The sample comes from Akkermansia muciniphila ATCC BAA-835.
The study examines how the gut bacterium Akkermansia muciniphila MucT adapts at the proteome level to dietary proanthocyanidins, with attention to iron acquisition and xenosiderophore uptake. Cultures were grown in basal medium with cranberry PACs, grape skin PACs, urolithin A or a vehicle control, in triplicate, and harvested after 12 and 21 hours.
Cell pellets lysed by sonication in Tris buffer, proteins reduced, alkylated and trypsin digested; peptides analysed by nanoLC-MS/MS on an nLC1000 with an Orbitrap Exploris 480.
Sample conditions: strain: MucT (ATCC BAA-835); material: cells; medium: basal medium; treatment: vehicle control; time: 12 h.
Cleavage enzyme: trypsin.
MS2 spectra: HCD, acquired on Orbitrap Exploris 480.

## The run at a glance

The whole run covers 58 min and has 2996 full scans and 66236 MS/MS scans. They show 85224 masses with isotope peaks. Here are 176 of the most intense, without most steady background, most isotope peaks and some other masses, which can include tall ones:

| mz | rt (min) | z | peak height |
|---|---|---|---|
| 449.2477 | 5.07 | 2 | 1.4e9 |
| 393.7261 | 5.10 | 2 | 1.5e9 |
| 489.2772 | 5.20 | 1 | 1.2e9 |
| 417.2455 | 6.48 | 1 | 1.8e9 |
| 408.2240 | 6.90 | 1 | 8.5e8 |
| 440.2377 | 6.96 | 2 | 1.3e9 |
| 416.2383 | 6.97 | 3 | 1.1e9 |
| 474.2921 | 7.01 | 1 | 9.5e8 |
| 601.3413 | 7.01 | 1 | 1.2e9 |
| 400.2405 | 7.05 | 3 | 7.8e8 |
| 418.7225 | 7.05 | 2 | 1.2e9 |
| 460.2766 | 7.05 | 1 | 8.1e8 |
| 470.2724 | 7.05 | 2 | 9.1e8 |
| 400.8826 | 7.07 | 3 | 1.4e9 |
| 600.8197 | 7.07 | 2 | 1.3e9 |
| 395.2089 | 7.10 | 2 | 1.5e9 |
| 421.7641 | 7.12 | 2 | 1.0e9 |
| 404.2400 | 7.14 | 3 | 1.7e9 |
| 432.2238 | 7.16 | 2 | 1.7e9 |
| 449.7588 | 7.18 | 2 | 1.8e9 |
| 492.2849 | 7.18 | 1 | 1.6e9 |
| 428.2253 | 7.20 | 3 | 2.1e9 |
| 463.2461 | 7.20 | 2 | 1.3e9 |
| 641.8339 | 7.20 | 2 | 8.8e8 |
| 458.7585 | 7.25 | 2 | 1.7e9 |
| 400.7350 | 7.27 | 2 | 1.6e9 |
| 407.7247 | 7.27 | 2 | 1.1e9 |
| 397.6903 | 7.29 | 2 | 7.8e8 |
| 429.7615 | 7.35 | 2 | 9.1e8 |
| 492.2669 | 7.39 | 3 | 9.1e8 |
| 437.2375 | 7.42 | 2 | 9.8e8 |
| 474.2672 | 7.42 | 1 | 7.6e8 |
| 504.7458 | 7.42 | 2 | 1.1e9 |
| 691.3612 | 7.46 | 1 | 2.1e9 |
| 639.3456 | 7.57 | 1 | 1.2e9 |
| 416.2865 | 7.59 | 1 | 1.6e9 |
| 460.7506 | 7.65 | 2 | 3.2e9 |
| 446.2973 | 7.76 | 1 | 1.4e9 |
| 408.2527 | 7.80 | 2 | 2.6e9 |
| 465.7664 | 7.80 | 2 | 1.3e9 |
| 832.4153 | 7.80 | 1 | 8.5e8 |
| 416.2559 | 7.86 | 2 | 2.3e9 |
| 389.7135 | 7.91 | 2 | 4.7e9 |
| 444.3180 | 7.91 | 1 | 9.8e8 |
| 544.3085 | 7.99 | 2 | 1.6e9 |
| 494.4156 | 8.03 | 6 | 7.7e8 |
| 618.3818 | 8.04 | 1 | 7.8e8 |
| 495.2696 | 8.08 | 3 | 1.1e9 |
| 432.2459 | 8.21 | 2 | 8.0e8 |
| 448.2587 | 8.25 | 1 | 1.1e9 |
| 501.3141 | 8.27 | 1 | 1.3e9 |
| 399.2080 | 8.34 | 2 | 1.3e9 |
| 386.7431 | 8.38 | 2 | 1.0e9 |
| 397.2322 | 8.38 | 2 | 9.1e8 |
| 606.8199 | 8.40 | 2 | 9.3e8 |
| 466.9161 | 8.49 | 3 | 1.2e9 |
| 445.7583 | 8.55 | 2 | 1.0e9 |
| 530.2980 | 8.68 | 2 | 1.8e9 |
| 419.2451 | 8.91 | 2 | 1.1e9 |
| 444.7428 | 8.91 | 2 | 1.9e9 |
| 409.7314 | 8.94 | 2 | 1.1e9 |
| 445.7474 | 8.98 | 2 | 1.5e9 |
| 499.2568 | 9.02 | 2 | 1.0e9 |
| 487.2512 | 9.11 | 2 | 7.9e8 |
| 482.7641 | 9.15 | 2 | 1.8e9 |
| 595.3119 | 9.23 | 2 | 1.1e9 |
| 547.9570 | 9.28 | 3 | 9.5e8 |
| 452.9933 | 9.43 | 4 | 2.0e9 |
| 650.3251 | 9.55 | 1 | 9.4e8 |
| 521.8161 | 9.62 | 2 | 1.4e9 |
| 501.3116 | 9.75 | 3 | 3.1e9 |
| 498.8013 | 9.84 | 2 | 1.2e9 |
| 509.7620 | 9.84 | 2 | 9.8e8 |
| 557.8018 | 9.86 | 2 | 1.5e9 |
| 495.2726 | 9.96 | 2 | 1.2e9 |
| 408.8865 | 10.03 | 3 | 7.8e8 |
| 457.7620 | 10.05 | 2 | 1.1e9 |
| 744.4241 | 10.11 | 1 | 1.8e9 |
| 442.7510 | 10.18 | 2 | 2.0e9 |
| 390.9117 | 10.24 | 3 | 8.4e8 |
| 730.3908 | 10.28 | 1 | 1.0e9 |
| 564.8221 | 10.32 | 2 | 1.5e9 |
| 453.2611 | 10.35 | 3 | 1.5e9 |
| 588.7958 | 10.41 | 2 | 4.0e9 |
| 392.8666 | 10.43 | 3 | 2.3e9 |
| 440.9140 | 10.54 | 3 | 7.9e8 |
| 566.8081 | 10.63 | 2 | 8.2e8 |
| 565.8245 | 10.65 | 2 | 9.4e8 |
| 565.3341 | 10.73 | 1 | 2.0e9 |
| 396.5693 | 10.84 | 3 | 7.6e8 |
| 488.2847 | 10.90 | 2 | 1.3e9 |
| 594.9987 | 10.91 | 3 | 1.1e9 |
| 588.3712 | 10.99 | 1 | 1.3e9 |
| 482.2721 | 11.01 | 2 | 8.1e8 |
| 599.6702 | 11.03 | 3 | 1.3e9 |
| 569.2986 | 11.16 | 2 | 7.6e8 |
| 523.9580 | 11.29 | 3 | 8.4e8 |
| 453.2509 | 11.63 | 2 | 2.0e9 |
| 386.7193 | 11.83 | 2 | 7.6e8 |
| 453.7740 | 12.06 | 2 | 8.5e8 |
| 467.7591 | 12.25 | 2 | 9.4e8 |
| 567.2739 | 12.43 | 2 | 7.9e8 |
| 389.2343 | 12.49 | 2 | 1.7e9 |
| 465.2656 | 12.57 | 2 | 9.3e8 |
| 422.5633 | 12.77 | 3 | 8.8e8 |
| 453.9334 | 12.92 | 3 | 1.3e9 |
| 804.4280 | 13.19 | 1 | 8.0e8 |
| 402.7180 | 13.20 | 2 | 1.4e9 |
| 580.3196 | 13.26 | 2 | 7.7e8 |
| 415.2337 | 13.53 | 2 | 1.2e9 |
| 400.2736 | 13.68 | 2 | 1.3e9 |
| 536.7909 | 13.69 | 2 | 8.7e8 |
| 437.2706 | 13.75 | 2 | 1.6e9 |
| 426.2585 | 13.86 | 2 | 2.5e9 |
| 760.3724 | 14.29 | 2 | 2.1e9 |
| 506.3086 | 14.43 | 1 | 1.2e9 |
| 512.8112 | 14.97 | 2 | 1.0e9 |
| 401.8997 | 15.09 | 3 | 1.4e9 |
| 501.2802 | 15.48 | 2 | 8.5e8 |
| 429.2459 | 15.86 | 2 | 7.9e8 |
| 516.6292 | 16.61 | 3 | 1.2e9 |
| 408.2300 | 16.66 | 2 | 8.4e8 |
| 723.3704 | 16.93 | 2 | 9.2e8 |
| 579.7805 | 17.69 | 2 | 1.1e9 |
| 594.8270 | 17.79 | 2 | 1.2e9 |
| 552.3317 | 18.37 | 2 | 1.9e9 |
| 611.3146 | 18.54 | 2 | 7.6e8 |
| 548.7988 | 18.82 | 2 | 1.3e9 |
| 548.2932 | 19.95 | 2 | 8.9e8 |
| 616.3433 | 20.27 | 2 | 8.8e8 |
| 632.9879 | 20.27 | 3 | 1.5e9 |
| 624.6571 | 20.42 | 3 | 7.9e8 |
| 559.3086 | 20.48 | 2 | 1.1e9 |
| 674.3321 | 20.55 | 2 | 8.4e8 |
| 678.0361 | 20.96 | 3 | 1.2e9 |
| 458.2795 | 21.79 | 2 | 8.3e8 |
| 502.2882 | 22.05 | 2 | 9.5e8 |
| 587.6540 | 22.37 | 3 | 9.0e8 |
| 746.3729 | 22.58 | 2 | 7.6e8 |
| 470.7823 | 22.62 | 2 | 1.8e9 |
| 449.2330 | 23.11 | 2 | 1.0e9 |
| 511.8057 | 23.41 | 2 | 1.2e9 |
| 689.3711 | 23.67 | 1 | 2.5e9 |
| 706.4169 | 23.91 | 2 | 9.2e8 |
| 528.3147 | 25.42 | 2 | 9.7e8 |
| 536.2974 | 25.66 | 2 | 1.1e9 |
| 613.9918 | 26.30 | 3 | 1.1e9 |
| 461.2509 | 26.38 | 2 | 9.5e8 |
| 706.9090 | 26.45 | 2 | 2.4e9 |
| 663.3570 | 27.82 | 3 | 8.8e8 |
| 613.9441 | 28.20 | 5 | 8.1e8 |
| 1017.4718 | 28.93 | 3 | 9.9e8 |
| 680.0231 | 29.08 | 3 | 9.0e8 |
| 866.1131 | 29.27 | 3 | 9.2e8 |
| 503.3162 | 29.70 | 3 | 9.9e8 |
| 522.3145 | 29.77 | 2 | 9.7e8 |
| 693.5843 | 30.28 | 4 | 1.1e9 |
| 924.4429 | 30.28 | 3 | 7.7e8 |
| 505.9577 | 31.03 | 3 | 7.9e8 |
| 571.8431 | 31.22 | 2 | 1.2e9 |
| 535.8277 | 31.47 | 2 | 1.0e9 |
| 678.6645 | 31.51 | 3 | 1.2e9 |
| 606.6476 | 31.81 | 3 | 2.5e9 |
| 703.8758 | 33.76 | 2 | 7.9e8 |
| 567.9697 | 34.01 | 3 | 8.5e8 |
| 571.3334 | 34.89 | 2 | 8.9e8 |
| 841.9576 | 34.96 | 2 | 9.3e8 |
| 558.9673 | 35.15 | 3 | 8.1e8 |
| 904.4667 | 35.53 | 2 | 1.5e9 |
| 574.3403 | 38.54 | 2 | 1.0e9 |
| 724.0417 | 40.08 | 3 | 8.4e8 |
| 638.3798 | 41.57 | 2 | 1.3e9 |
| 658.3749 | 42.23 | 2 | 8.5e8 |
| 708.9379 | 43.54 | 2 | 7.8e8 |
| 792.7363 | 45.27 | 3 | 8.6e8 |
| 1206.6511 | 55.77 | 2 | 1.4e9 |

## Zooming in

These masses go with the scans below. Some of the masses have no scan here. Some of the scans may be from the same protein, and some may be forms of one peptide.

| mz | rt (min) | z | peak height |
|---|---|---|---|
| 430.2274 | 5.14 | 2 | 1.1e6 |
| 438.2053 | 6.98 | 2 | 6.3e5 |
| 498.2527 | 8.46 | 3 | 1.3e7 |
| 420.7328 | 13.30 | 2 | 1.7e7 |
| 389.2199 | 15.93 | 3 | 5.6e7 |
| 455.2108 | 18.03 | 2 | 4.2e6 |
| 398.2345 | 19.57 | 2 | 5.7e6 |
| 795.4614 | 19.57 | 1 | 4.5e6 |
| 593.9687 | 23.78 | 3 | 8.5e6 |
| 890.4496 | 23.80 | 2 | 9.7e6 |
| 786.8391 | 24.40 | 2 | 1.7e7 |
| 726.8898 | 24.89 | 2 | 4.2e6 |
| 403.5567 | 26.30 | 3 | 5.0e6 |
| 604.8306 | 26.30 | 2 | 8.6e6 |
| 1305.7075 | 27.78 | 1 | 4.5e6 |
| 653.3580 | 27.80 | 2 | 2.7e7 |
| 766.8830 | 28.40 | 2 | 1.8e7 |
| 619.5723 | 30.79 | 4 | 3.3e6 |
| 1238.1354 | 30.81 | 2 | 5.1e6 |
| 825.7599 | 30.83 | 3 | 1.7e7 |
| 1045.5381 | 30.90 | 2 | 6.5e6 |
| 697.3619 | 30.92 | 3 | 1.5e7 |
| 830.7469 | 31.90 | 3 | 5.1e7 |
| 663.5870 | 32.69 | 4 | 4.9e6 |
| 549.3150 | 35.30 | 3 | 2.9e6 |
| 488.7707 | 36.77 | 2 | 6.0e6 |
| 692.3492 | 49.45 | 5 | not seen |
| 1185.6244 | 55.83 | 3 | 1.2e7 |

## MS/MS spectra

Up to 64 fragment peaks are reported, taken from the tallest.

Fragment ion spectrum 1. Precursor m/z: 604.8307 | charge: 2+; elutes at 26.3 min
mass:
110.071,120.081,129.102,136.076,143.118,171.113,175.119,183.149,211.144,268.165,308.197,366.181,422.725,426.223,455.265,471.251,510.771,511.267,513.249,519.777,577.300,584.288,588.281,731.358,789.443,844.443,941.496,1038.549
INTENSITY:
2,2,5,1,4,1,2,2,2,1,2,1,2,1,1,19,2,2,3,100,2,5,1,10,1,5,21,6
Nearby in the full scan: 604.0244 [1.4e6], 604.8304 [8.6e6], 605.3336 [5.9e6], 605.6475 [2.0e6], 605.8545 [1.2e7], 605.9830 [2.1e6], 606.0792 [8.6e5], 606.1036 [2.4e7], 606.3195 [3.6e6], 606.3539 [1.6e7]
Ion assignments:
  175.119 y1 +R
  426.223 y4 +HGG
  513.249 y5 +S
  584.288 y6 +A
  731.358 y7 +F
  366.181 y7²⁺
  844.443 y8 +L
  422.725 y8²⁺
  941.496 y9 +P
  471.251 y9²⁺
  1038.549 y10 +P
  519.777 y10²⁺
  171.113 b2 +GL
  268.165 b3 +P
  510.771 y10-H2O²⁺
  511.267 y10-NH3²⁺
  143.118 a2
  183.149 int. LP-CO
  211.144 int. LP
  308.197 int. LPP
  455.265 int. PPLF
  110.071 immonium H
  120.081 immonium F
Rank 1: GLPPLFASHGGR
Probability: 99%
Alternative assignments: nothing close
From: Esterase/lipase-like protein (Amuc_0519, B2UNY7)

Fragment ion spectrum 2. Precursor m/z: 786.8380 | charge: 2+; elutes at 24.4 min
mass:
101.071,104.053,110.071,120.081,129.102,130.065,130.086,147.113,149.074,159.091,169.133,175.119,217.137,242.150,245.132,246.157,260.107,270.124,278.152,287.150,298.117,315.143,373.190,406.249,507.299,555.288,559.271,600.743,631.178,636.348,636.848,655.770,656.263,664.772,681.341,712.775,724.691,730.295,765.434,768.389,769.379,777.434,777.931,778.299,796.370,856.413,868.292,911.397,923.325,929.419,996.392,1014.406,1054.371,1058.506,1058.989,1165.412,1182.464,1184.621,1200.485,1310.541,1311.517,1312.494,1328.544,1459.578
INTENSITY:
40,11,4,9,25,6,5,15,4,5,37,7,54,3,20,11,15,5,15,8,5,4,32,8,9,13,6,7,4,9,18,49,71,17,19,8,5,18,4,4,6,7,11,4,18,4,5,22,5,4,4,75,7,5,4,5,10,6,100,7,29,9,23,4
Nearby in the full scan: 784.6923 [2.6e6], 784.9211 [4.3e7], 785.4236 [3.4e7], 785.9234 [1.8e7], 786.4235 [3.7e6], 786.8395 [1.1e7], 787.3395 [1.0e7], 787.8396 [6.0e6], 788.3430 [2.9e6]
Ion assignments: none made
Rank 1: none found

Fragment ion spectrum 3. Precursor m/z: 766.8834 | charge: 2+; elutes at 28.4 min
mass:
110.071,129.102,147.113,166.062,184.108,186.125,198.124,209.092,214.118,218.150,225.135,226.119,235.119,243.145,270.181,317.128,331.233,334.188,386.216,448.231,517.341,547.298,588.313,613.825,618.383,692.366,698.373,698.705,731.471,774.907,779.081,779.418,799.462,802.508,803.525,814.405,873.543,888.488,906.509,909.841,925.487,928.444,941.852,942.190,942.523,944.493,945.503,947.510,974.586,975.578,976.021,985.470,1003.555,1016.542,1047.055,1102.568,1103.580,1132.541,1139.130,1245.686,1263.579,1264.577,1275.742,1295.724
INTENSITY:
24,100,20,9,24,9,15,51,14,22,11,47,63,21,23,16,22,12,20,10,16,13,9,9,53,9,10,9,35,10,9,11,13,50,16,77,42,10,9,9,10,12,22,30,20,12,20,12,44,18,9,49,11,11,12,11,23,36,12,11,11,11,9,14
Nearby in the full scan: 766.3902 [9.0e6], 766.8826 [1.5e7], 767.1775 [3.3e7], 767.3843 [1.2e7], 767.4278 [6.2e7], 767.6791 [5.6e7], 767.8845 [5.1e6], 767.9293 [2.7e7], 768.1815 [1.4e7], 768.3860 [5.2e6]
Ion assignments:
  386.216 y4
  588.313 y6 +TT
  814.405 y8 +PE
  928.444 y9 +N
  985.470 y10 +G
  1132.541 y11 +F
  1263.579 y12 +M
  270.181 b3 +IGV
  1264.577 y12 isotope
Rank 1: IGVMFGNPETTPGGR
Probability: 99%
Alternative assignments: nothing close
From: Protein RecA (recA, B2UPW5)
Another precursor seems to contribute: NKPHVNVGTIGHVDHGKTSLTAAITSVLAK (4+), giving y1 147.113, y2 218.150, b2 243.145, y3 331.233, y6 618.383, y7 731.471, y8 802.508, y9 873.543, b9 947.510, y10 974.586

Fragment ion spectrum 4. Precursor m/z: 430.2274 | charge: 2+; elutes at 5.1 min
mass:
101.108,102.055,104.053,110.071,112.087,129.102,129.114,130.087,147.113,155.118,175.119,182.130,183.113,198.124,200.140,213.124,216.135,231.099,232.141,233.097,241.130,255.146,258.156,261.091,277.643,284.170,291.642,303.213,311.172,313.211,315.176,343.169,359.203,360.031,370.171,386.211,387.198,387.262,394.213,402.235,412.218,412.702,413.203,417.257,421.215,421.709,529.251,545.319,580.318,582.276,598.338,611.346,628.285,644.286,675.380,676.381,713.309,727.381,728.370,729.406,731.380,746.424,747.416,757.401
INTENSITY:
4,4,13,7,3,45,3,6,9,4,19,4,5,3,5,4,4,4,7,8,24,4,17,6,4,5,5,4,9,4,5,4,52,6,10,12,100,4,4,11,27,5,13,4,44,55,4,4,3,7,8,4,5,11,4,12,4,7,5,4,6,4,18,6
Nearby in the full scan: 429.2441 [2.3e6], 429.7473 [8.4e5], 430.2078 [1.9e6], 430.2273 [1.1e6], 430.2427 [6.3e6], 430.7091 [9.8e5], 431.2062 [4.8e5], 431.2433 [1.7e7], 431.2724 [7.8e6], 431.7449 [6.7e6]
Ion assignments:
  175.119 y1 +R
  303.213 y2 +K
  417.257 y3 +N
  545.319 y4 +Q
  731.380 y6 +GE
  343.169 b6²⁺
  421.215 precursor-H2O²⁺
  421.709 precursor-NH3²⁺
  101.108 immonium K
  102.055 immonium E
  112.087 immonium R-NH3
  129.114 immonium R
Rank 1: QGEQNKR
Probability: 90%
Alternative assignments: nothing close
From: histidine kinase (Amuc_0858, B2UQF6)

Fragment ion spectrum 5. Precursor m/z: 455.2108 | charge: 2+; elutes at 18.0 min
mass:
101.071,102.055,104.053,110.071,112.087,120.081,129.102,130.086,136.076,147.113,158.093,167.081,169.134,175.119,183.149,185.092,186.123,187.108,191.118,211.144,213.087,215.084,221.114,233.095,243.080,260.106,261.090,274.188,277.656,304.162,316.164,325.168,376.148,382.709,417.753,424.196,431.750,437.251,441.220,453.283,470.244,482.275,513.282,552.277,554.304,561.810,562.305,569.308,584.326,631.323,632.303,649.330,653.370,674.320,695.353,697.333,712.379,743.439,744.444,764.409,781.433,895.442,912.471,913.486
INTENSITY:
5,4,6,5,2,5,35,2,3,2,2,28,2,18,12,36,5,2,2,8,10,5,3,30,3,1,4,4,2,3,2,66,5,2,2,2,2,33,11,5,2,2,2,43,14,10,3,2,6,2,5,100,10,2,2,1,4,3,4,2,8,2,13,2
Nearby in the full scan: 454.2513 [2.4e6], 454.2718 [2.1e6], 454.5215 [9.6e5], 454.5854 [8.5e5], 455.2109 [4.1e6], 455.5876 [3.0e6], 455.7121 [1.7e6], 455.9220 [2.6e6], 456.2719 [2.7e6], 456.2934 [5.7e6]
Ion assignments:
  175.119 y1 +R
  274.188 y2 +V
  437.251 y3 +Y
  552.277 y4 +D
  649.330 y5 +P
  325.168 y5²⁺
  261.090 b2 +EM
  158.093 y1-NH3
  631.323 y5-H2O
  632.303 y5-NH3
  316.164 y5-H2O²⁺
  243.080 b2-H2O
  102.055 a1
  233.095 a2
  185.092 int. PD-CO
  213.087 int. PD
  376.148 int. PDY
  104.053 immonium M
  112.087 immonium R-NH3
  136.076 immonium Y
Rank 1: EMPDYVR
Probability: 99%
Alternative assignments: nothing close
From: Beta-glucanase (Amuc_0698, B2UQ00)
Another precursor seems to contribute: GGKPLMQVLHER (3+), giving y2 304.162, y3 441.220, b5 453.283, y4 554.304, b6 584.326, y5 653.370, b7 712.379, y6 781.433, y7 912.471

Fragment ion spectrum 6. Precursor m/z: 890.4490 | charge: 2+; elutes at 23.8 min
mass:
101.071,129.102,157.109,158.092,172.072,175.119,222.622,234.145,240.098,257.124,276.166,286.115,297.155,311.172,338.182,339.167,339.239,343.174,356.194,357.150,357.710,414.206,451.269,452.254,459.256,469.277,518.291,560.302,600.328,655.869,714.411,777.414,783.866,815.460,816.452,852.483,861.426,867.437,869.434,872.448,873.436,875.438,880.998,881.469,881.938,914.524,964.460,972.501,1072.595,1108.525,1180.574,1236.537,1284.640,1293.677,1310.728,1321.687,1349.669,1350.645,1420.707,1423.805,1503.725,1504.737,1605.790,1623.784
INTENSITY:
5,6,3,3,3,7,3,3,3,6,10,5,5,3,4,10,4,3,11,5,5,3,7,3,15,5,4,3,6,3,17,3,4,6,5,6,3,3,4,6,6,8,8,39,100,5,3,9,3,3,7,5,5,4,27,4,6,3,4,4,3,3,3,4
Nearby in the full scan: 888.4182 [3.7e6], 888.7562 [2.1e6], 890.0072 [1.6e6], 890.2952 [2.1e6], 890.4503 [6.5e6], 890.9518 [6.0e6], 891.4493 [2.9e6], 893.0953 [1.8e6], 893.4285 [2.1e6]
Ion assignments:
  175.119 y1 +R
  1180.574 y11
  1293.677 y12 +I
  1623.784 y15 +GSW
  600.328 b5
  964.460 b8 +SYN
  1108.525 b10 +GS
  1349.669 b12 +QI
  1420.707 b13 +A
  1605.790 b15 +QG
  157.109 y1-H2O
  158.092 y1-NH3
  343.174 y3-NH3
  414.206 y4-NH3
  881.938 precursor-NH3²⁺
  257.124 int. AQG
  101.071 immonium Q
Rank 1: RGSWISYNGSQIAQGR
Probability: 99%
Alternative assignments: nothing close
From: Protein RecA (recA, B2UPW5)

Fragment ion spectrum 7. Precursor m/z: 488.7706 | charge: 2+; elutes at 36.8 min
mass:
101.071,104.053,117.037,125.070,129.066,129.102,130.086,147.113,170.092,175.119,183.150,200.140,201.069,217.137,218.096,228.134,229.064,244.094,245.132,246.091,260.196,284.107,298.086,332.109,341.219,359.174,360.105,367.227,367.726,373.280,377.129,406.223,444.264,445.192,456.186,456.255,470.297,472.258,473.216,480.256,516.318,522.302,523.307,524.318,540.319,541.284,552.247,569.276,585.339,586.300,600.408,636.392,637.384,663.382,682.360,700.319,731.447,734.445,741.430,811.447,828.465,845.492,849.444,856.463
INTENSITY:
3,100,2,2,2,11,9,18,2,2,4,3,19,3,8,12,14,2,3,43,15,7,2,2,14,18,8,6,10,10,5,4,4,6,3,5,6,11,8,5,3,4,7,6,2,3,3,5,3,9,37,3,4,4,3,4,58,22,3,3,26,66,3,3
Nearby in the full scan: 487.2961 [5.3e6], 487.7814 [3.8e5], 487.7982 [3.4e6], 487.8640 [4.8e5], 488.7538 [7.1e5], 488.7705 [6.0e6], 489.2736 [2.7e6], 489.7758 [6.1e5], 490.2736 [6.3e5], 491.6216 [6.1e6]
Ion assignments:
  147.113 y1 +K
  260.196 y2 +L
  373.280 y3 +L
  600.408 y5 +LN
  731.447 y6 +M
  845.492 y7 +N
  246.091 b2 +MN
  377.129 b3 +M
  129.102 y1-H2O
  130.086 y1-NH3
  470.297 y4-NH3
  828.465 y7-NH3
  229.064 b2-NH3
  360.105 b3-NH3
  700.319 b6-NH3
  218.096 a2
  480.256 precursor-NH3²⁺
  200.140 int. LN-CO
  217.137 int. ML-CO
  228.134 int. LN
  245.132 int. ML
  341.219 int. LNL
  359.174 int. NML
  472.258 int. MLNL
  473.216 int. NMLN
  104.053 immonium M
Rank 1: MNMLNLLK
Probability: 99%
Alternative assignments: nothing close
From: Nitroreductase (Amuc_2097, B2UPM8)

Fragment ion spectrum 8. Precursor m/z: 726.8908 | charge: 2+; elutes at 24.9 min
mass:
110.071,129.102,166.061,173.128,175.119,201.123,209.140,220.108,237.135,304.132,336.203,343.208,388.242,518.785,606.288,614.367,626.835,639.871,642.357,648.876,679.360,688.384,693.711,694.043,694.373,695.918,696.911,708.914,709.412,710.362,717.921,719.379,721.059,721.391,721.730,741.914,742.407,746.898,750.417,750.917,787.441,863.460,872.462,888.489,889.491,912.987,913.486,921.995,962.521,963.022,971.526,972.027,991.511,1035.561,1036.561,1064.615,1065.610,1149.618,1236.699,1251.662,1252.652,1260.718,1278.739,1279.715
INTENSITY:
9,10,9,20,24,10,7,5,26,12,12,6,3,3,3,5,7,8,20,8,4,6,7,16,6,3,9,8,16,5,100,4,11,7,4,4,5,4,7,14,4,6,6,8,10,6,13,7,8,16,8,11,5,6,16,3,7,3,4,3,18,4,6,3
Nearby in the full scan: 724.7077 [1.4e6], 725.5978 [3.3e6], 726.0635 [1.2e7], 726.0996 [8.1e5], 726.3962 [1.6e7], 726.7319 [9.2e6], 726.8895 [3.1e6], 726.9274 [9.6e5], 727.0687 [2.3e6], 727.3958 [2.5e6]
Ion assignments:
  787.441 y6
  888.489 y7 +T
  1035.561 y8 +F
  1251.662 y10 +CI
  201.123 b2 +TV
  304.132 b3 +C
  129.102 y1-H2O
  173.128 a2
  889.491 y7 isotope
  1036.561 y8 isotope
Rank 1: TVCIFTNQIREK selected as M+1
Probability: 75%
Alternative assignments: nothing close
From: Protein RecA (recA, B2UPW5), if the peptide is right

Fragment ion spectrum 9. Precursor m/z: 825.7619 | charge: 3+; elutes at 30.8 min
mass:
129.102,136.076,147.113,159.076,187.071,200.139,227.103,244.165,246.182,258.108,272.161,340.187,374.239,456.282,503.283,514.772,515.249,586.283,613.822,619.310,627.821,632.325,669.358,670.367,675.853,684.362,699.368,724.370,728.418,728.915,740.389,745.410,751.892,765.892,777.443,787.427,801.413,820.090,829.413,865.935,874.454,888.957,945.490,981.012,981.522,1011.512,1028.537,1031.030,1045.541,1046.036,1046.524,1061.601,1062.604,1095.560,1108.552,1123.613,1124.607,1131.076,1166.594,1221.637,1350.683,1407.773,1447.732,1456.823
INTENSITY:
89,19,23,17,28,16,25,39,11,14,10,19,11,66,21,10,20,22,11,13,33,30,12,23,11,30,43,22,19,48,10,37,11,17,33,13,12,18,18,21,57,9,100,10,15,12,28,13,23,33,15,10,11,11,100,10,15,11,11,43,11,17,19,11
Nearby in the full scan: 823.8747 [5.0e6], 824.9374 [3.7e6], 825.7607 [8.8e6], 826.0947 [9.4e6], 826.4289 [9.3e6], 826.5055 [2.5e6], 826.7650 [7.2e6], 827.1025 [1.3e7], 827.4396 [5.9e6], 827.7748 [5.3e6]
Ion assignments:
  147.113 y1 +K
  246.182 y2 +V
  374.239 y3 +Q
  503.283 y4 +E
  632.325 y5 +E
  745.410 y6 +I
  874.454 y7 +E
  945.490 y8 +A
  1108.552 y9 +Y
  1221.637 y10 +L
  1350.683 y11 +E
  1447.732 y12 +P
  724.370 y12²⁺
  888.957 y15²⁺ +KSN
  981.012 y17²⁺ +AL
  1045.541 y18²⁺ +E
  187.071 b2 +DA
  258.108 b3 +A
  515.249 b5 +KE
  586.283 b6 +A
  699.368 b7 +L
  1028.537 b10 +KSN
  514.772 b10²⁺
  627.821 b12²⁺ +PE
  684.362 b13²⁺ +L
  765.892 b14²⁺ +Y
  801.413 b15²⁺ +A
  865.935 b16²⁺ +E
  129.102 y1-H2O
  1011.512 b10-NH3
  619.310 b12-NH3²⁺
  159.076 a2
  820.090 precursor-NH3³⁺
  200.139 int. AK
  227.103 int. PE
  340.187 int. PEL
  136.076 immonium Y
  981.522 y17²⁺ isotope
  1046.036 y18²⁺ isotope
Rank 1: DAAKEALKSNPELYAEIEEQVK
Probability: 99%
Alternative assignments: nothing close
From: Protein RecA (recA, B2UPW5)

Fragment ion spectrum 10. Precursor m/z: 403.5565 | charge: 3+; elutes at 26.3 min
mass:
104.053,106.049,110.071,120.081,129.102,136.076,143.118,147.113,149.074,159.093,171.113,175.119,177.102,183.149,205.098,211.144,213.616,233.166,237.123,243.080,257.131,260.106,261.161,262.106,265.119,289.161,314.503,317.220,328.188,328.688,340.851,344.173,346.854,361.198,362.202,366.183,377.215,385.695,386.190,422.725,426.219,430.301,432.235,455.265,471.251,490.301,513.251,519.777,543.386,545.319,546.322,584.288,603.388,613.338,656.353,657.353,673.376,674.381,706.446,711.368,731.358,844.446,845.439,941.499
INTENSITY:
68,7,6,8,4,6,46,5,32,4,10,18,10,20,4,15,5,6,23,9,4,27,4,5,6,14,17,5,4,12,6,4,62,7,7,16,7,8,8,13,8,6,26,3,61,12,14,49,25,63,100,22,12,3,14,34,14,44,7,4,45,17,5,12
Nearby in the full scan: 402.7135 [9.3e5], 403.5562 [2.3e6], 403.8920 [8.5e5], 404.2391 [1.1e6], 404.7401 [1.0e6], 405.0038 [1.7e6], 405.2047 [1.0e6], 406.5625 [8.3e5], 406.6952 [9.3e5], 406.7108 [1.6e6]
The same neutral mass as scan 1, at another charge and at about the same time. The peaks in common include scan 1's y6, y7, y7²⁺, y8, y8²⁺, y9, y9²⁺ and y10²⁺.
Ion assignments:
  175.119 y1 +R
  289.161 y3 +GG
  426.219 y4 +H
  213.616 y4²⁺
  513.251 y5 +S
  257.131 y5²⁺
  584.288 y6 +A
  731.358 y7 +F
  366.183 y7²⁺
  844.446 y8 +L
  422.725 y8²⁺
  941.499 y9 +P
  471.251 y9²⁺
  314.503 y9³⁺
  519.777 y10²⁺ +P
  346.854 y10³⁺
  171.113 b2 +GL
  205.098 y4-NH3²⁺
  143.118 a2
  455.265 int. PPLF
  613.338 int. PPLFAS
  110.071 immonium H
  120.081 immonium F
Rank 1: GLPPLFASHGGR
Probability: 99%
Alternative assignments: nothing close
From: Esterase/lipase-like protein (Amuc_0519, B2UNY7)

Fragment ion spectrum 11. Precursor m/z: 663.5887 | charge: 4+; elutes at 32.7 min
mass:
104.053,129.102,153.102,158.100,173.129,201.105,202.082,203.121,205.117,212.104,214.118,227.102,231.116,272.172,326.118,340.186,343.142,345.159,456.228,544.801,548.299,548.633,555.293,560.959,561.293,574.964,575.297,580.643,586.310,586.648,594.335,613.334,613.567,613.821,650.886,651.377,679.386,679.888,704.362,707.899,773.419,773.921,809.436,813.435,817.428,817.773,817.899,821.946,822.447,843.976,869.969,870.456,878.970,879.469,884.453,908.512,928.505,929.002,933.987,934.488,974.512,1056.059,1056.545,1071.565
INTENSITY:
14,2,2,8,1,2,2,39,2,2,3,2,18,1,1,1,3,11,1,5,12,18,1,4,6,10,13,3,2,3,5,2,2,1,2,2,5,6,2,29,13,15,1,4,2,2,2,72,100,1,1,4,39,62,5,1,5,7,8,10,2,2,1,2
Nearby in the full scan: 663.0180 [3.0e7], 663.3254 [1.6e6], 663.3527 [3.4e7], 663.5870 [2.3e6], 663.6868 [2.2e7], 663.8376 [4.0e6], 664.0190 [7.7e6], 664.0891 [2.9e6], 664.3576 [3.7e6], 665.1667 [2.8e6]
Ion assignments:
  974.512 y17²⁺
  1056.059 y18²⁺ +Y
  704.362 y18³⁺
  817.428 y21³⁺ +PEL
  202.082 b2 +SN
  129.102 y1-H2O
  679.888 y12-H2O²⁺
  884.453 precursor³⁺
  104.053 immonium M
Rank 1: SNPELYAEIEEQVKAKMDEKTAK
Probability: 60%
Alternative assignments: nothing close
From: Protein RecA (recA, B2UPW5), if the peptide is right

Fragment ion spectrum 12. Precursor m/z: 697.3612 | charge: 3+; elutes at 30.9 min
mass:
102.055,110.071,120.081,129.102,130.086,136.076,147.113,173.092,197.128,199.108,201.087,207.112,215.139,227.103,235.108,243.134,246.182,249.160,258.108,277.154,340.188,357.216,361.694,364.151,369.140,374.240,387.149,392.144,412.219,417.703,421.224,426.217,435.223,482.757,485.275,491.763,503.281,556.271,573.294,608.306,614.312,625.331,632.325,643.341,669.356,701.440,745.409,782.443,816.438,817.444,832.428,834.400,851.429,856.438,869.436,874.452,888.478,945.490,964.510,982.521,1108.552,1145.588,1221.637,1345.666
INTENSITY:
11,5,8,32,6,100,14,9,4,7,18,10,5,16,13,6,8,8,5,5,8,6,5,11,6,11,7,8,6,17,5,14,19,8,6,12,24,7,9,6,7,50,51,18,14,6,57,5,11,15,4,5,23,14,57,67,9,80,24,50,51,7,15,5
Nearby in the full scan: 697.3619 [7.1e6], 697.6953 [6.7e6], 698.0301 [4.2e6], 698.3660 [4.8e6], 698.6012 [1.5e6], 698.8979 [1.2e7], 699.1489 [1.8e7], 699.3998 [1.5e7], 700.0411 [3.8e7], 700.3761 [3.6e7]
Against scan 9, the neutral mass is about 385.20 Da lighter. The peaks in common include scan 9's y3, y4, y5, y6, y7, y8, y9 and y10. Shifted by that mass, divided by the ion's charge: that scan's b6 to 201.087 (b2 here), b10 to 643.341 (b6 here), b12²⁺ to 435.223 (b8²⁺ here), b13²⁺ to 491.763 (b9²⁺ here), b14²⁺ to 573.294 (b10²⁺ here).
Ion assignments:
  147.113 y1 +K
  246.182 y2 +V
  374.240 y3 +Q
  503.281 y4 +E
  632.325 y5 +E
  745.409 y6 +I
  874.452 y7 +E
  945.490 y8 +A
  1108.552 y9 +Y
  1221.637 y10 +L
  201.087 b2 +EA
  643.341 b6
  869.436 b8 +PE
  435.223 b8²⁺
  982.521 b9 +L
  491.763 b9²⁺
  1145.588 b10 +Y
  573.294 b10²⁺
  1345.666 b12 +AE
  129.102 y1-H2O
  130.086 y1-NH3
  357.216 y3-NH3
  485.275 y4-H2O
  614.312 y5-H2O
  856.438 y7-H2O
  625.331 b6-H2O
  361.694 b7-H2O²⁺
  851.429 b8-H2O
  426.217 b8-H2O²⁺
  964.510 b9-H2O
  482.757 b9-H2O²⁺
  102.055 a1
  173.092 a2
  199.108 int. PE-CO
  207.112 int. YA-CO
  215.139 int. EL-CO
  227.103 int. PE
  235.108 int. YA
  243.134 int. EL
  249.160 int. LY-CO
  258.108 int. EQ
  277.154 int. LY
  340.188 int. PEL
  364.151 int. YAE
  369.140 int. EEQ-H2O
  387.149 int. EEQ
  136.076 immonium Y
Rank 1: EALKSNPELYAEIEEQVK
Probability: 99%
Alternative assignments: nothing close
From: Protein RecA (recA, B2UPW5)

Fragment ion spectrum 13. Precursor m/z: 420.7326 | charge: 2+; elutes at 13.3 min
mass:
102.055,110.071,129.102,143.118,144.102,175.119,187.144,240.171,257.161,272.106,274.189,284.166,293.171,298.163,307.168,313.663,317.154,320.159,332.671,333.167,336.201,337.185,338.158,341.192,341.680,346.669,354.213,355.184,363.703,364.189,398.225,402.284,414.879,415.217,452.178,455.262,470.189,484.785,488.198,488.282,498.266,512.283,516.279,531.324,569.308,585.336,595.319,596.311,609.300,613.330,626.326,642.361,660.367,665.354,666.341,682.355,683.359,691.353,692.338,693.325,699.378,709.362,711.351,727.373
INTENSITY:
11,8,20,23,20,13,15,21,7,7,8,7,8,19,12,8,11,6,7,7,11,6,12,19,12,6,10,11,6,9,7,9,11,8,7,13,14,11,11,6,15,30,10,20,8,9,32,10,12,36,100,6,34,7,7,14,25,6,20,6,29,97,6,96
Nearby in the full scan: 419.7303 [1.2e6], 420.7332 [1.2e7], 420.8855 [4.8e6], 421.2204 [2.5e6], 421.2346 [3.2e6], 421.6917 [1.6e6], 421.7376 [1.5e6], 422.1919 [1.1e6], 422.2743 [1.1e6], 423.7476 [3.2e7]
Ion assignments: none made
Rank 1: no peptide assigned

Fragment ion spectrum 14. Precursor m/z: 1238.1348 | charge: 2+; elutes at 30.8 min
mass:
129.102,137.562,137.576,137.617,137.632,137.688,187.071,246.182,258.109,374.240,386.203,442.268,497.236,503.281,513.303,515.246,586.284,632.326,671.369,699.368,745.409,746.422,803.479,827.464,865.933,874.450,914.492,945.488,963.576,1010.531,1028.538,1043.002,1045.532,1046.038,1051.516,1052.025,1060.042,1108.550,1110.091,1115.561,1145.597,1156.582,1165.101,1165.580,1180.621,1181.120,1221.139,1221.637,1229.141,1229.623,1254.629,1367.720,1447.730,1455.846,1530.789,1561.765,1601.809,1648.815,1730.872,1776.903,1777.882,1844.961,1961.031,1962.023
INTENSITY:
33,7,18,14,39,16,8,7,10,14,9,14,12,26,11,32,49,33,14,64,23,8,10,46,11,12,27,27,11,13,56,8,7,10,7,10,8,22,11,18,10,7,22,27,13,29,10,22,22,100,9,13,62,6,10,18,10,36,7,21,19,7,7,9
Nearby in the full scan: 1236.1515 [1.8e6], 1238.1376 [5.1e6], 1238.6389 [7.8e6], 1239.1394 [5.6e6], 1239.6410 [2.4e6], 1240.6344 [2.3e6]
Same neutral mass as scan 9, at another charge and at about the same time. Shared peaks include scan 9's y5, y6, y7, y8, y9, y10, y12 and y18²⁺.
Ion assignments:
  246.182 y2 +VK
  374.240 y3 +Q
  503.281 y4 +E
  632.326 y5 +E
  745.409 y6 +I
  874.450 y7 +E
  945.488 y8 +A
  1108.550 y9 +Y
  1221.637 y10 +L
  1447.730 y12 +PE
  1561.765 y13 +N
  1648.815 y14 +S
  1776.903 y15 +K
  1961.031 y17 +AL
  1045.532 y18²⁺ +E
  1180.621 y21²⁺ +AAK
  187.071 b2 +DA
  258.109 b3 +A
  386.203 b4 +K
  515.246 b5 +E
  586.284 b6 +A
  699.368 b7 +L
  827.464 b8 +K
  914.492 b9 +S
  1028.538 b10 +N
  1254.629 b12 +PE
  1367.720 b13 +L
  1530.789 b14 +Y
  1601.809 b15 +A
  1730.872 b16 +E
  865.933 b16²⁺
  1051.516 b19²⁺ +IEE
  1115.561 b20²⁺ +Q
  129.102 y1-H2O
  497.236 b5-H2O
  1010.531 b10-H2O
  1043.002 b19-NH3²⁺
  1156.582 b21-NH3²⁺
  671.369 a7
  1229.141 precursor-H2O²⁺
  1229.623 precursor-NH3²⁺
  442.268 int. KEAL
  1046.038 y18²⁺ isotope
  1052.025 b19²⁺ isotope
  1181.120 y21²⁺ isotope
  1962.023 y17 isotope
Rank 1: DAAKEALKSNPELYAEIEEQVK
Probability: 99%
Alternative assignments: nothing close
From: Protein RecA (recA, B2UPW5)

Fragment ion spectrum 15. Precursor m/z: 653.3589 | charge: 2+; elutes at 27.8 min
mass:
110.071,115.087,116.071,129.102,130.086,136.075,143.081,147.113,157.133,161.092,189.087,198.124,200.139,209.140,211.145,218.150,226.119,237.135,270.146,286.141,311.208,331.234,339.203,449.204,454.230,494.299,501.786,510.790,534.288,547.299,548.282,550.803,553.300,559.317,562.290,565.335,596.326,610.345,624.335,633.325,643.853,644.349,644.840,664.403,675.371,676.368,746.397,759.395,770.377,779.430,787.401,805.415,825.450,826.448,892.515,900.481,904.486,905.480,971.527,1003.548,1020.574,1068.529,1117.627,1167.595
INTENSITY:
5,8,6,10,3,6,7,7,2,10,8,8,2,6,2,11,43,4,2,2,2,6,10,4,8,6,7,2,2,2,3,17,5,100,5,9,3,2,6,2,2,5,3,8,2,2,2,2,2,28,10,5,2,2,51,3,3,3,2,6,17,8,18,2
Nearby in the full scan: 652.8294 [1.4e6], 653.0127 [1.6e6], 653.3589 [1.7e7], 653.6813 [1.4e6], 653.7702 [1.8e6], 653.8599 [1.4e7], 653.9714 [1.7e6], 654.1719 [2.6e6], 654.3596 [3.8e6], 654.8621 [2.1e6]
Ion assignments:
  147.113 y1 +K
  218.150 y2 +A
  331.234 y3 +I
  494.299 y4 +Y
  565.335 y5 +A
  664.403 y6 +V
  779.430 y7 +D
  892.515 y8 +I
  1020.574 y9 +Q
  510.790 y9²⁺
  1117.627 y10 +P
  559.317 y10²⁺
  189.087 b2 +ST
  286.141 b3 +P
  129.102 y1-H2O
  130.086 y1-NH3
  200.139 y2-H2O
  1003.548 y9-NH3
  501.786 y9-H2O²⁺
  550.803 y10-NH3²⁺
  161.092 a2
  644.349 precursor-H2O²⁺
  644.840 precursor-NH3²⁺
  198.124 int. PQ-CO
  226.119 int. PQ
  339.203 int. PQI
  449.204 int. DVAY
  454.230 int. PQID
  553.300 int. PQIDV
  624.335 int. PQIDVA
  136.075 immonium Y
Rank 1: STPQIDVAYIAK
Probability: 99%
Alternative assignments: nothing close
From: Aspartyl/glutamyl-tRNA(Asn/Gln) amidotransferase subunit C (gatC, B2UMP5)

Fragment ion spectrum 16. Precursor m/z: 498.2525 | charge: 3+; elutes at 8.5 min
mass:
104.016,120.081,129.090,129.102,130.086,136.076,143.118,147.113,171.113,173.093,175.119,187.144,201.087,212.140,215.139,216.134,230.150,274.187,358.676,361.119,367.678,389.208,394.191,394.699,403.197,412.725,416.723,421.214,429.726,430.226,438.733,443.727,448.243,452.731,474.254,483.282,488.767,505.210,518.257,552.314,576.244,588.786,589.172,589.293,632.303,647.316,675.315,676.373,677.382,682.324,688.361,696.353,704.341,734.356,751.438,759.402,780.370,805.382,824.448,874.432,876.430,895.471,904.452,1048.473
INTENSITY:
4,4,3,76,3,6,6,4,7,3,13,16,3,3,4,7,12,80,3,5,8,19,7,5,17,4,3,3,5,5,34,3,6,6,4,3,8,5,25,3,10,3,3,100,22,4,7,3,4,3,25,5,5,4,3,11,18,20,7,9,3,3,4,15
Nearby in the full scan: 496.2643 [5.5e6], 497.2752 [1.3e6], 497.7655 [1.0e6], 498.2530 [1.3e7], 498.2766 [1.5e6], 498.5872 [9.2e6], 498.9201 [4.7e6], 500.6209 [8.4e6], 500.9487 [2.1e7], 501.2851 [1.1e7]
Ion assignments:
  175.119 y1 +R
  688.361 y7
  759.402 y8 +A
  518.257 b5
  805.382 b8 +DTA
Rank 1: VVSMTDTAGNAAVTR
Probability: 90%
Alternative assignments: nothing close
From: RHS repeat-associated core domain-containing protein (CXT95_10870, A0AAX0WJ71)

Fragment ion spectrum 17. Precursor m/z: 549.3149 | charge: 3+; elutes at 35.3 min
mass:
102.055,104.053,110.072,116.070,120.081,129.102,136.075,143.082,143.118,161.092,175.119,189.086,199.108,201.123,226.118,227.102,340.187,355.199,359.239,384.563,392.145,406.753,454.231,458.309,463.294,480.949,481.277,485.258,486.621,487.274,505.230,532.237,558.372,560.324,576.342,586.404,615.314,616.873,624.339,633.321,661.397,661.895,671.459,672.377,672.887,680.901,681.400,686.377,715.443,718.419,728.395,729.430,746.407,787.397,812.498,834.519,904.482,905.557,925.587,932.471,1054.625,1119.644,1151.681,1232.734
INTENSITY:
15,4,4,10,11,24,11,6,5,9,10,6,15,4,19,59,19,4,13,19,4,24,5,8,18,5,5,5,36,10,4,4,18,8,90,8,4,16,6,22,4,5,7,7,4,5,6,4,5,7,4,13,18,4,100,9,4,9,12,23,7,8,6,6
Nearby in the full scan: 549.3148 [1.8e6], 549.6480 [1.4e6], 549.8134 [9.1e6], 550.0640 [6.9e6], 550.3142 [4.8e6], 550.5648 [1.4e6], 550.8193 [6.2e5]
Against scan 15, this peptide measures about 340.22 Da heavier. Shared peaks include that scan's b2. Shifted by that mass: scan 15's y2 to 558.372 (y5 here), y3 to 671.459 (y6 here), y4 to 834.519 (y7 here), y5 to 905.557 (y8 here), y7 to 1119.644 (y10 here).
Ion assignments:
  175.119 y1 +R
  359.239 y3 +LA
  558.372 y5 +AK
  671.459 y6 +I
  834.519 y7 +Y
  905.557 y8 +A
  1119.644 y10 +DV
  560.324 y10²⁺
  1232.734 y11 +I
  616.873 y11²⁺
  680.901 y12²⁺ +Q
  729.430 y13²⁺ +P
  486.621 y13³⁺
  189.086 b2 +ST
  161.092 a2
  136.075 immonium Y
  681.400 y12²⁺ isotope
Rank 1: STPQIDVAYIAKLAR
Probability: 99%
Alternative assignments: nothing close
From: Aspartyl/glutamyl-tRNA(Asn/Gln) amidotransferase subunit C (gatC, B2UMP5)
Another precursor seems to contribute: KIFEDLEGLPEIPEKVALR (4+), giving y4 458.309, y5 586.404, b5 633.321, y6 715.443, b6 746.407, y7 812.498, y8 925.587, b8 932.471, y9 1054.625, y10 1151.681

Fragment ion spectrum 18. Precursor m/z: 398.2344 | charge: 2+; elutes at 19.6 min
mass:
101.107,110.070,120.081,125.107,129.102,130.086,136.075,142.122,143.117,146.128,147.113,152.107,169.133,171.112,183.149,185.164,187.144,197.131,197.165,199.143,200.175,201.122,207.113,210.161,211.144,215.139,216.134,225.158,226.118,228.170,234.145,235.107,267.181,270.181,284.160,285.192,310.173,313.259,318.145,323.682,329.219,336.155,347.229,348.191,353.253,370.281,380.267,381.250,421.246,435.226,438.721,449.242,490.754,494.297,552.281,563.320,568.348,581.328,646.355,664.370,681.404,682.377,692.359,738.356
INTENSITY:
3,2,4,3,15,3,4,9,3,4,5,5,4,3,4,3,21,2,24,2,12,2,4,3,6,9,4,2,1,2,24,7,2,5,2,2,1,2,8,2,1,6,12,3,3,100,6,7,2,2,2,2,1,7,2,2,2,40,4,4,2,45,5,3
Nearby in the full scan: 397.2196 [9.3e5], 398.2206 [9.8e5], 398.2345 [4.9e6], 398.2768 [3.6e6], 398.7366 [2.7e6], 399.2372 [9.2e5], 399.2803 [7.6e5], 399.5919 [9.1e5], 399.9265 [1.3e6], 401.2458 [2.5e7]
Ion assignments:
  147.113 y1 +K
  234.145 y2 +S
  347.229 y3 +I
  494.297 y4 +F
  581.328 y5 +S
  682.377 y6 +T
  215.139 b2 +LT
  449.242 b4 +SF
  129.102 y1-H2O
  130.086 y1-NH3
  216.134 y2-H2O
  329.219 y3-H2O
  563.320 y5-H2O
  664.370 y6-H2O
  197.131 b2-H2O
  284.160 b3-H2O
  187.144 a2
  421.246 a4
  318.145 int. TSF-H2O
  336.155 int. TSF
  348.191 int. SFI
  435.226 int. SFIS
  101.107 immonium K
  120.081 immonium F
Rank 1: LTSFISK
Probability: 99%
Alternative assignments: nothing close
From: Protein RecA (recA, B2UPW5)

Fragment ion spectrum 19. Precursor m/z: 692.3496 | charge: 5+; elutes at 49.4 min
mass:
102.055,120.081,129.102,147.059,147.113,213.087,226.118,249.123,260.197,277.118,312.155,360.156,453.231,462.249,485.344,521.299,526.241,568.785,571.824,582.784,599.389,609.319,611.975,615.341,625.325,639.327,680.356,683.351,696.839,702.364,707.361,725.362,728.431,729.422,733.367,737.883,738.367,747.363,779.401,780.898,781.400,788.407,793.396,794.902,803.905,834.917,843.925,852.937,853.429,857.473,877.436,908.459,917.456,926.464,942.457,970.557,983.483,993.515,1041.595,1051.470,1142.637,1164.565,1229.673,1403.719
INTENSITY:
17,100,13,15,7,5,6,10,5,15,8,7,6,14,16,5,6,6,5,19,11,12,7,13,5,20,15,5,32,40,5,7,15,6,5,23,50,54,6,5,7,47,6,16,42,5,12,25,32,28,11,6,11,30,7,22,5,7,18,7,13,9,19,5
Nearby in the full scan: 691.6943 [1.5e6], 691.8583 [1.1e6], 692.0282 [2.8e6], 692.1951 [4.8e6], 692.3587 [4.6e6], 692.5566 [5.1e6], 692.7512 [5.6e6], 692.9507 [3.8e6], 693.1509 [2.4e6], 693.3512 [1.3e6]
Ion assignments: none made
Rank 1: none found

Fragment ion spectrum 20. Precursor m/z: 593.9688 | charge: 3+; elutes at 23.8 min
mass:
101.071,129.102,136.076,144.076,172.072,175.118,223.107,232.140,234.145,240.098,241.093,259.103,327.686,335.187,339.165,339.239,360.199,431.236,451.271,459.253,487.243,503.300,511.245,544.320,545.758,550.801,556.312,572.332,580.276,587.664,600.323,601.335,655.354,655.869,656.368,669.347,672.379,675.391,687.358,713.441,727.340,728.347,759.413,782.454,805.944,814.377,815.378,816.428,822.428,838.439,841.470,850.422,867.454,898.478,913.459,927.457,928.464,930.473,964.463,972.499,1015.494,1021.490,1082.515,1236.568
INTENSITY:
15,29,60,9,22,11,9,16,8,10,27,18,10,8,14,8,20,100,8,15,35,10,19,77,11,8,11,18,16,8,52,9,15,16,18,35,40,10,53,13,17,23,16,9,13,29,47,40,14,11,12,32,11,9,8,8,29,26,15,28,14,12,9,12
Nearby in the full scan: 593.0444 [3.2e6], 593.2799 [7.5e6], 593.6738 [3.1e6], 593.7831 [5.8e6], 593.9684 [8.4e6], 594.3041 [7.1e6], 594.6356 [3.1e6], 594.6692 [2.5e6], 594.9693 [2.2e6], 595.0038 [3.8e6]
The same neutral mass as scan 6, in a different charge state and at about the same time. Recurring here: that scan's b5, b8 and y1.
Ion assignments:
  175.118 y1 +R
  232.140 y2 +G
  360.199 y3 +Q
  431.236 y4 +A
  544.320 y5 +I
  672.379 y6 +Q
  759.413 y7 +S
  816.428 y8 +G
  930.473 y9 +N
  487.243 b4
  600.323 b5 +I
  687.358 b6 +S
  850.422 b7 +Y
  964.463 b8 +N
  1021.490 b9 +G
  511.245 b9²⁺
  1236.568 b11 +SQ
  655.354 y6-NH3
  669.347 b6-H2O
  545.758 b10-H2O²⁺
  572.332 a5
  822.428 a7
  101.071 immonium Q
  136.076 immonium Y
Rank 1: RGSWISYNGSQIAQGR
Probability: 99%
Alternative assignments: nothing close
From: Protein RecA (recA, B2UPW5)
Another precursor seems to contribute: NGSLSFGGMTSK (2+), giving b2 172.072, y2 234.145, b3 259.103, y6 580.276, y7 727.340, y8 814.377, y9 927.457

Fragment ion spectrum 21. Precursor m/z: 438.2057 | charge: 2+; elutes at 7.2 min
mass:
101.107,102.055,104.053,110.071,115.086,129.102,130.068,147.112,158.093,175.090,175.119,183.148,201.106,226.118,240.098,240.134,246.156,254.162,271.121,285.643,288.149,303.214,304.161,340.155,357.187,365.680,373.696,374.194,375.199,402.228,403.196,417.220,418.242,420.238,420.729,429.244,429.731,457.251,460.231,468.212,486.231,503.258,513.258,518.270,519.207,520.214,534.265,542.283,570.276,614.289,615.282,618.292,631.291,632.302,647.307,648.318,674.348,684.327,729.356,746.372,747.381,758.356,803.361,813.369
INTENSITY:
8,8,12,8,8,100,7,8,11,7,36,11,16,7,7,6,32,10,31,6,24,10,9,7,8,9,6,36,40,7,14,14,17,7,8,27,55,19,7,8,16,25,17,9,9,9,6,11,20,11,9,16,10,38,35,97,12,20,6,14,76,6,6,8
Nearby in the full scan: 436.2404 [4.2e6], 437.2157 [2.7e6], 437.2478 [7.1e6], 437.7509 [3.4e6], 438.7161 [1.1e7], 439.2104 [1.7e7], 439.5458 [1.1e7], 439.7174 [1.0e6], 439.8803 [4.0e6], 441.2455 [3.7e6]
Ion assignments: none made
Rank 1: not identified

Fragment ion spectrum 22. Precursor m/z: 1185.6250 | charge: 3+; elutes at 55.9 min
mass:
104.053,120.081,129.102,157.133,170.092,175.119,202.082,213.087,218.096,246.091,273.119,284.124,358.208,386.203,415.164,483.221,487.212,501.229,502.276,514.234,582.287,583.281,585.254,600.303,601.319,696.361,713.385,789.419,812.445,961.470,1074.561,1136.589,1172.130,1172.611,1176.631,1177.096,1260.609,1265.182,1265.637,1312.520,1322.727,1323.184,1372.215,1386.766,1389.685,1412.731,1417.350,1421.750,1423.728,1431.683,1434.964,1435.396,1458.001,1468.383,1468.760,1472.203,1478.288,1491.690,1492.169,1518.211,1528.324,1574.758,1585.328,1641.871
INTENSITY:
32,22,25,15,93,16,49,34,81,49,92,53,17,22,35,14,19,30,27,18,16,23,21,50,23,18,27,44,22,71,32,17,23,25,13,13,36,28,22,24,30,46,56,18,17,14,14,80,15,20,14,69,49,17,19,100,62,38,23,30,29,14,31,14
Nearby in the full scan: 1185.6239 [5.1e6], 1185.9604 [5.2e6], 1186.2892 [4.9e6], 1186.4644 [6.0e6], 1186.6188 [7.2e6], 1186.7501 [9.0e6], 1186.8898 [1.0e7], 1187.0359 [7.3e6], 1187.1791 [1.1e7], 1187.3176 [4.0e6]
Ion assignments:
  175.119 y1 +R
  502.276 y5
  789.419 y8 +STV
  961.470 y10 +GD
  1074.561 y11 +I
  1260.609 y13 +GE
  1389.685 y14 +E
  1136.589 y22²⁺
  1172.130 y23²⁺ +A
  1265.182 y25²⁺ +SV
  1372.215 y27²⁺ +VD
  1421.750 y28²⁺ +V
  1478.288 y29²⁺ +I
  1585.328 y31²⁺ +DV
  1641.871 y32²⁺ +I
  202.082 b2 +SN
  273.119 b3 +A
  386.203 b4 +I
  501.229 b5 +D
  600.303 b6 +V
  713.385 b7 +I
  812.445 b8 +V
  1176.631 b23²⁺
  1412.731 y28-H2O²⁺
  483.221 b5-H2O
  582.287 b6-H2O
  583.281 b6-NH3
  696.361 b7-NH3
  1468.760 b29-H2O²⁺
  358.208 a4
Rank 1: SNAIDVIVVDSVAALVTKQELEGEIGDSTVGAQAR
Probability: 99%
Alternative assignments: nothing close
From: Protein RecA (recA, B2UPW5)

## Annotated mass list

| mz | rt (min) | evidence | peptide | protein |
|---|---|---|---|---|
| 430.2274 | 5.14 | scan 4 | QGEQNKR | histidine kinase (B2UQF6) |
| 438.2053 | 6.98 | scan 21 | unknown | - |
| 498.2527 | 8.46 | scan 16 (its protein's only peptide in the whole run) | VVSMTDTAGNAAVTR | RHS repeat-associated core domain-containing protein (A0AAX0WJ71) (rests on one peptide) |
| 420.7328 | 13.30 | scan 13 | unknown | - |
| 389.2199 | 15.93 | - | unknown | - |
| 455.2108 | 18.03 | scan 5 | EMPDYVR | Beta-glucanase (B2UQ00) |
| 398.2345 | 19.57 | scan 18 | LTSFISK | recA |
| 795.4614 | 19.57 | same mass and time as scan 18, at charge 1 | LTSFISK | recA |
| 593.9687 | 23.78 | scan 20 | RGSWISYNGSQIAQGR | recA |
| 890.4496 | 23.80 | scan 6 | RGSWISYNGSQIAQGR | recA |
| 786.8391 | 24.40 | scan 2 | unknown | - |
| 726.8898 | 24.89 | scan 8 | TVCIFTNQIREK selected as M+1 (uncertain) | recA, if the peptide is right |
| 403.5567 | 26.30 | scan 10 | GLPPLFASHGGR | Esterase/lipase-like protein (B2UNY7) |
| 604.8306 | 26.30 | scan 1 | GLPPLFASHGGR | Esterase/lipase-like protein (B2UNY7) |
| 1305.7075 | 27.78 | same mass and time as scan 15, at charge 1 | STPQIDVAYIAK | gatC |
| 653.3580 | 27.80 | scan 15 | STPQIDVAYIAK | gatC |
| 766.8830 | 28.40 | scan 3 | IGVMFGNPETTPGGR | recA |
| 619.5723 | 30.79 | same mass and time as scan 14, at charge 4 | DAAKEALKSNPELYAEIEEQVK | recA |
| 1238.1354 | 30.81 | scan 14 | DAAKEALKSNPELYAEIEEQVK | recA |
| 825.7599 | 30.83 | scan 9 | DAAKEALKSNPELYAEIEEQVK | recA |
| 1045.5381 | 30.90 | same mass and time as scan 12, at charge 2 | EALKSNPELYAEIEEQVK | recA |
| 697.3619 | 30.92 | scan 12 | EALKSNPELYAEIEEQVK | recA |
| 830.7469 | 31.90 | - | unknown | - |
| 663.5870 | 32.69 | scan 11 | SNPELYAEIEEQVKAKMDEKTAK (uncertain) | recA, if the peptide is right |
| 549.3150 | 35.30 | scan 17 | STPQIDVAYIAKLAR | gatC |
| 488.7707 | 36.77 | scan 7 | MNMLNLLK | Nitroreductase (B2UPM8) |
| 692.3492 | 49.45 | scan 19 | unknown | - |
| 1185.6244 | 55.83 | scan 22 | SNAIDVIVVDSVAALVTKQELEGEIGDSTVGAQAR | recA |

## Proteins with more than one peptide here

- Scans 3, 6, 9, 12, 14, 18, 20 and 22: 6 peptides of Protein RecA (recA, B2UPW5). These scans cover residues 147-181, 190-196, 211-225 and 300-337 of its 346 residues. Scans 8 and 11 may belong here too.
- Scans 15 and 17: 2 peptides of Aspartyl/glutamyl-tRNA(Asn/Gln) amidotransferase subunit C (gatC, B2UMP5). These scans cover residues 2-16 of its 97 residues.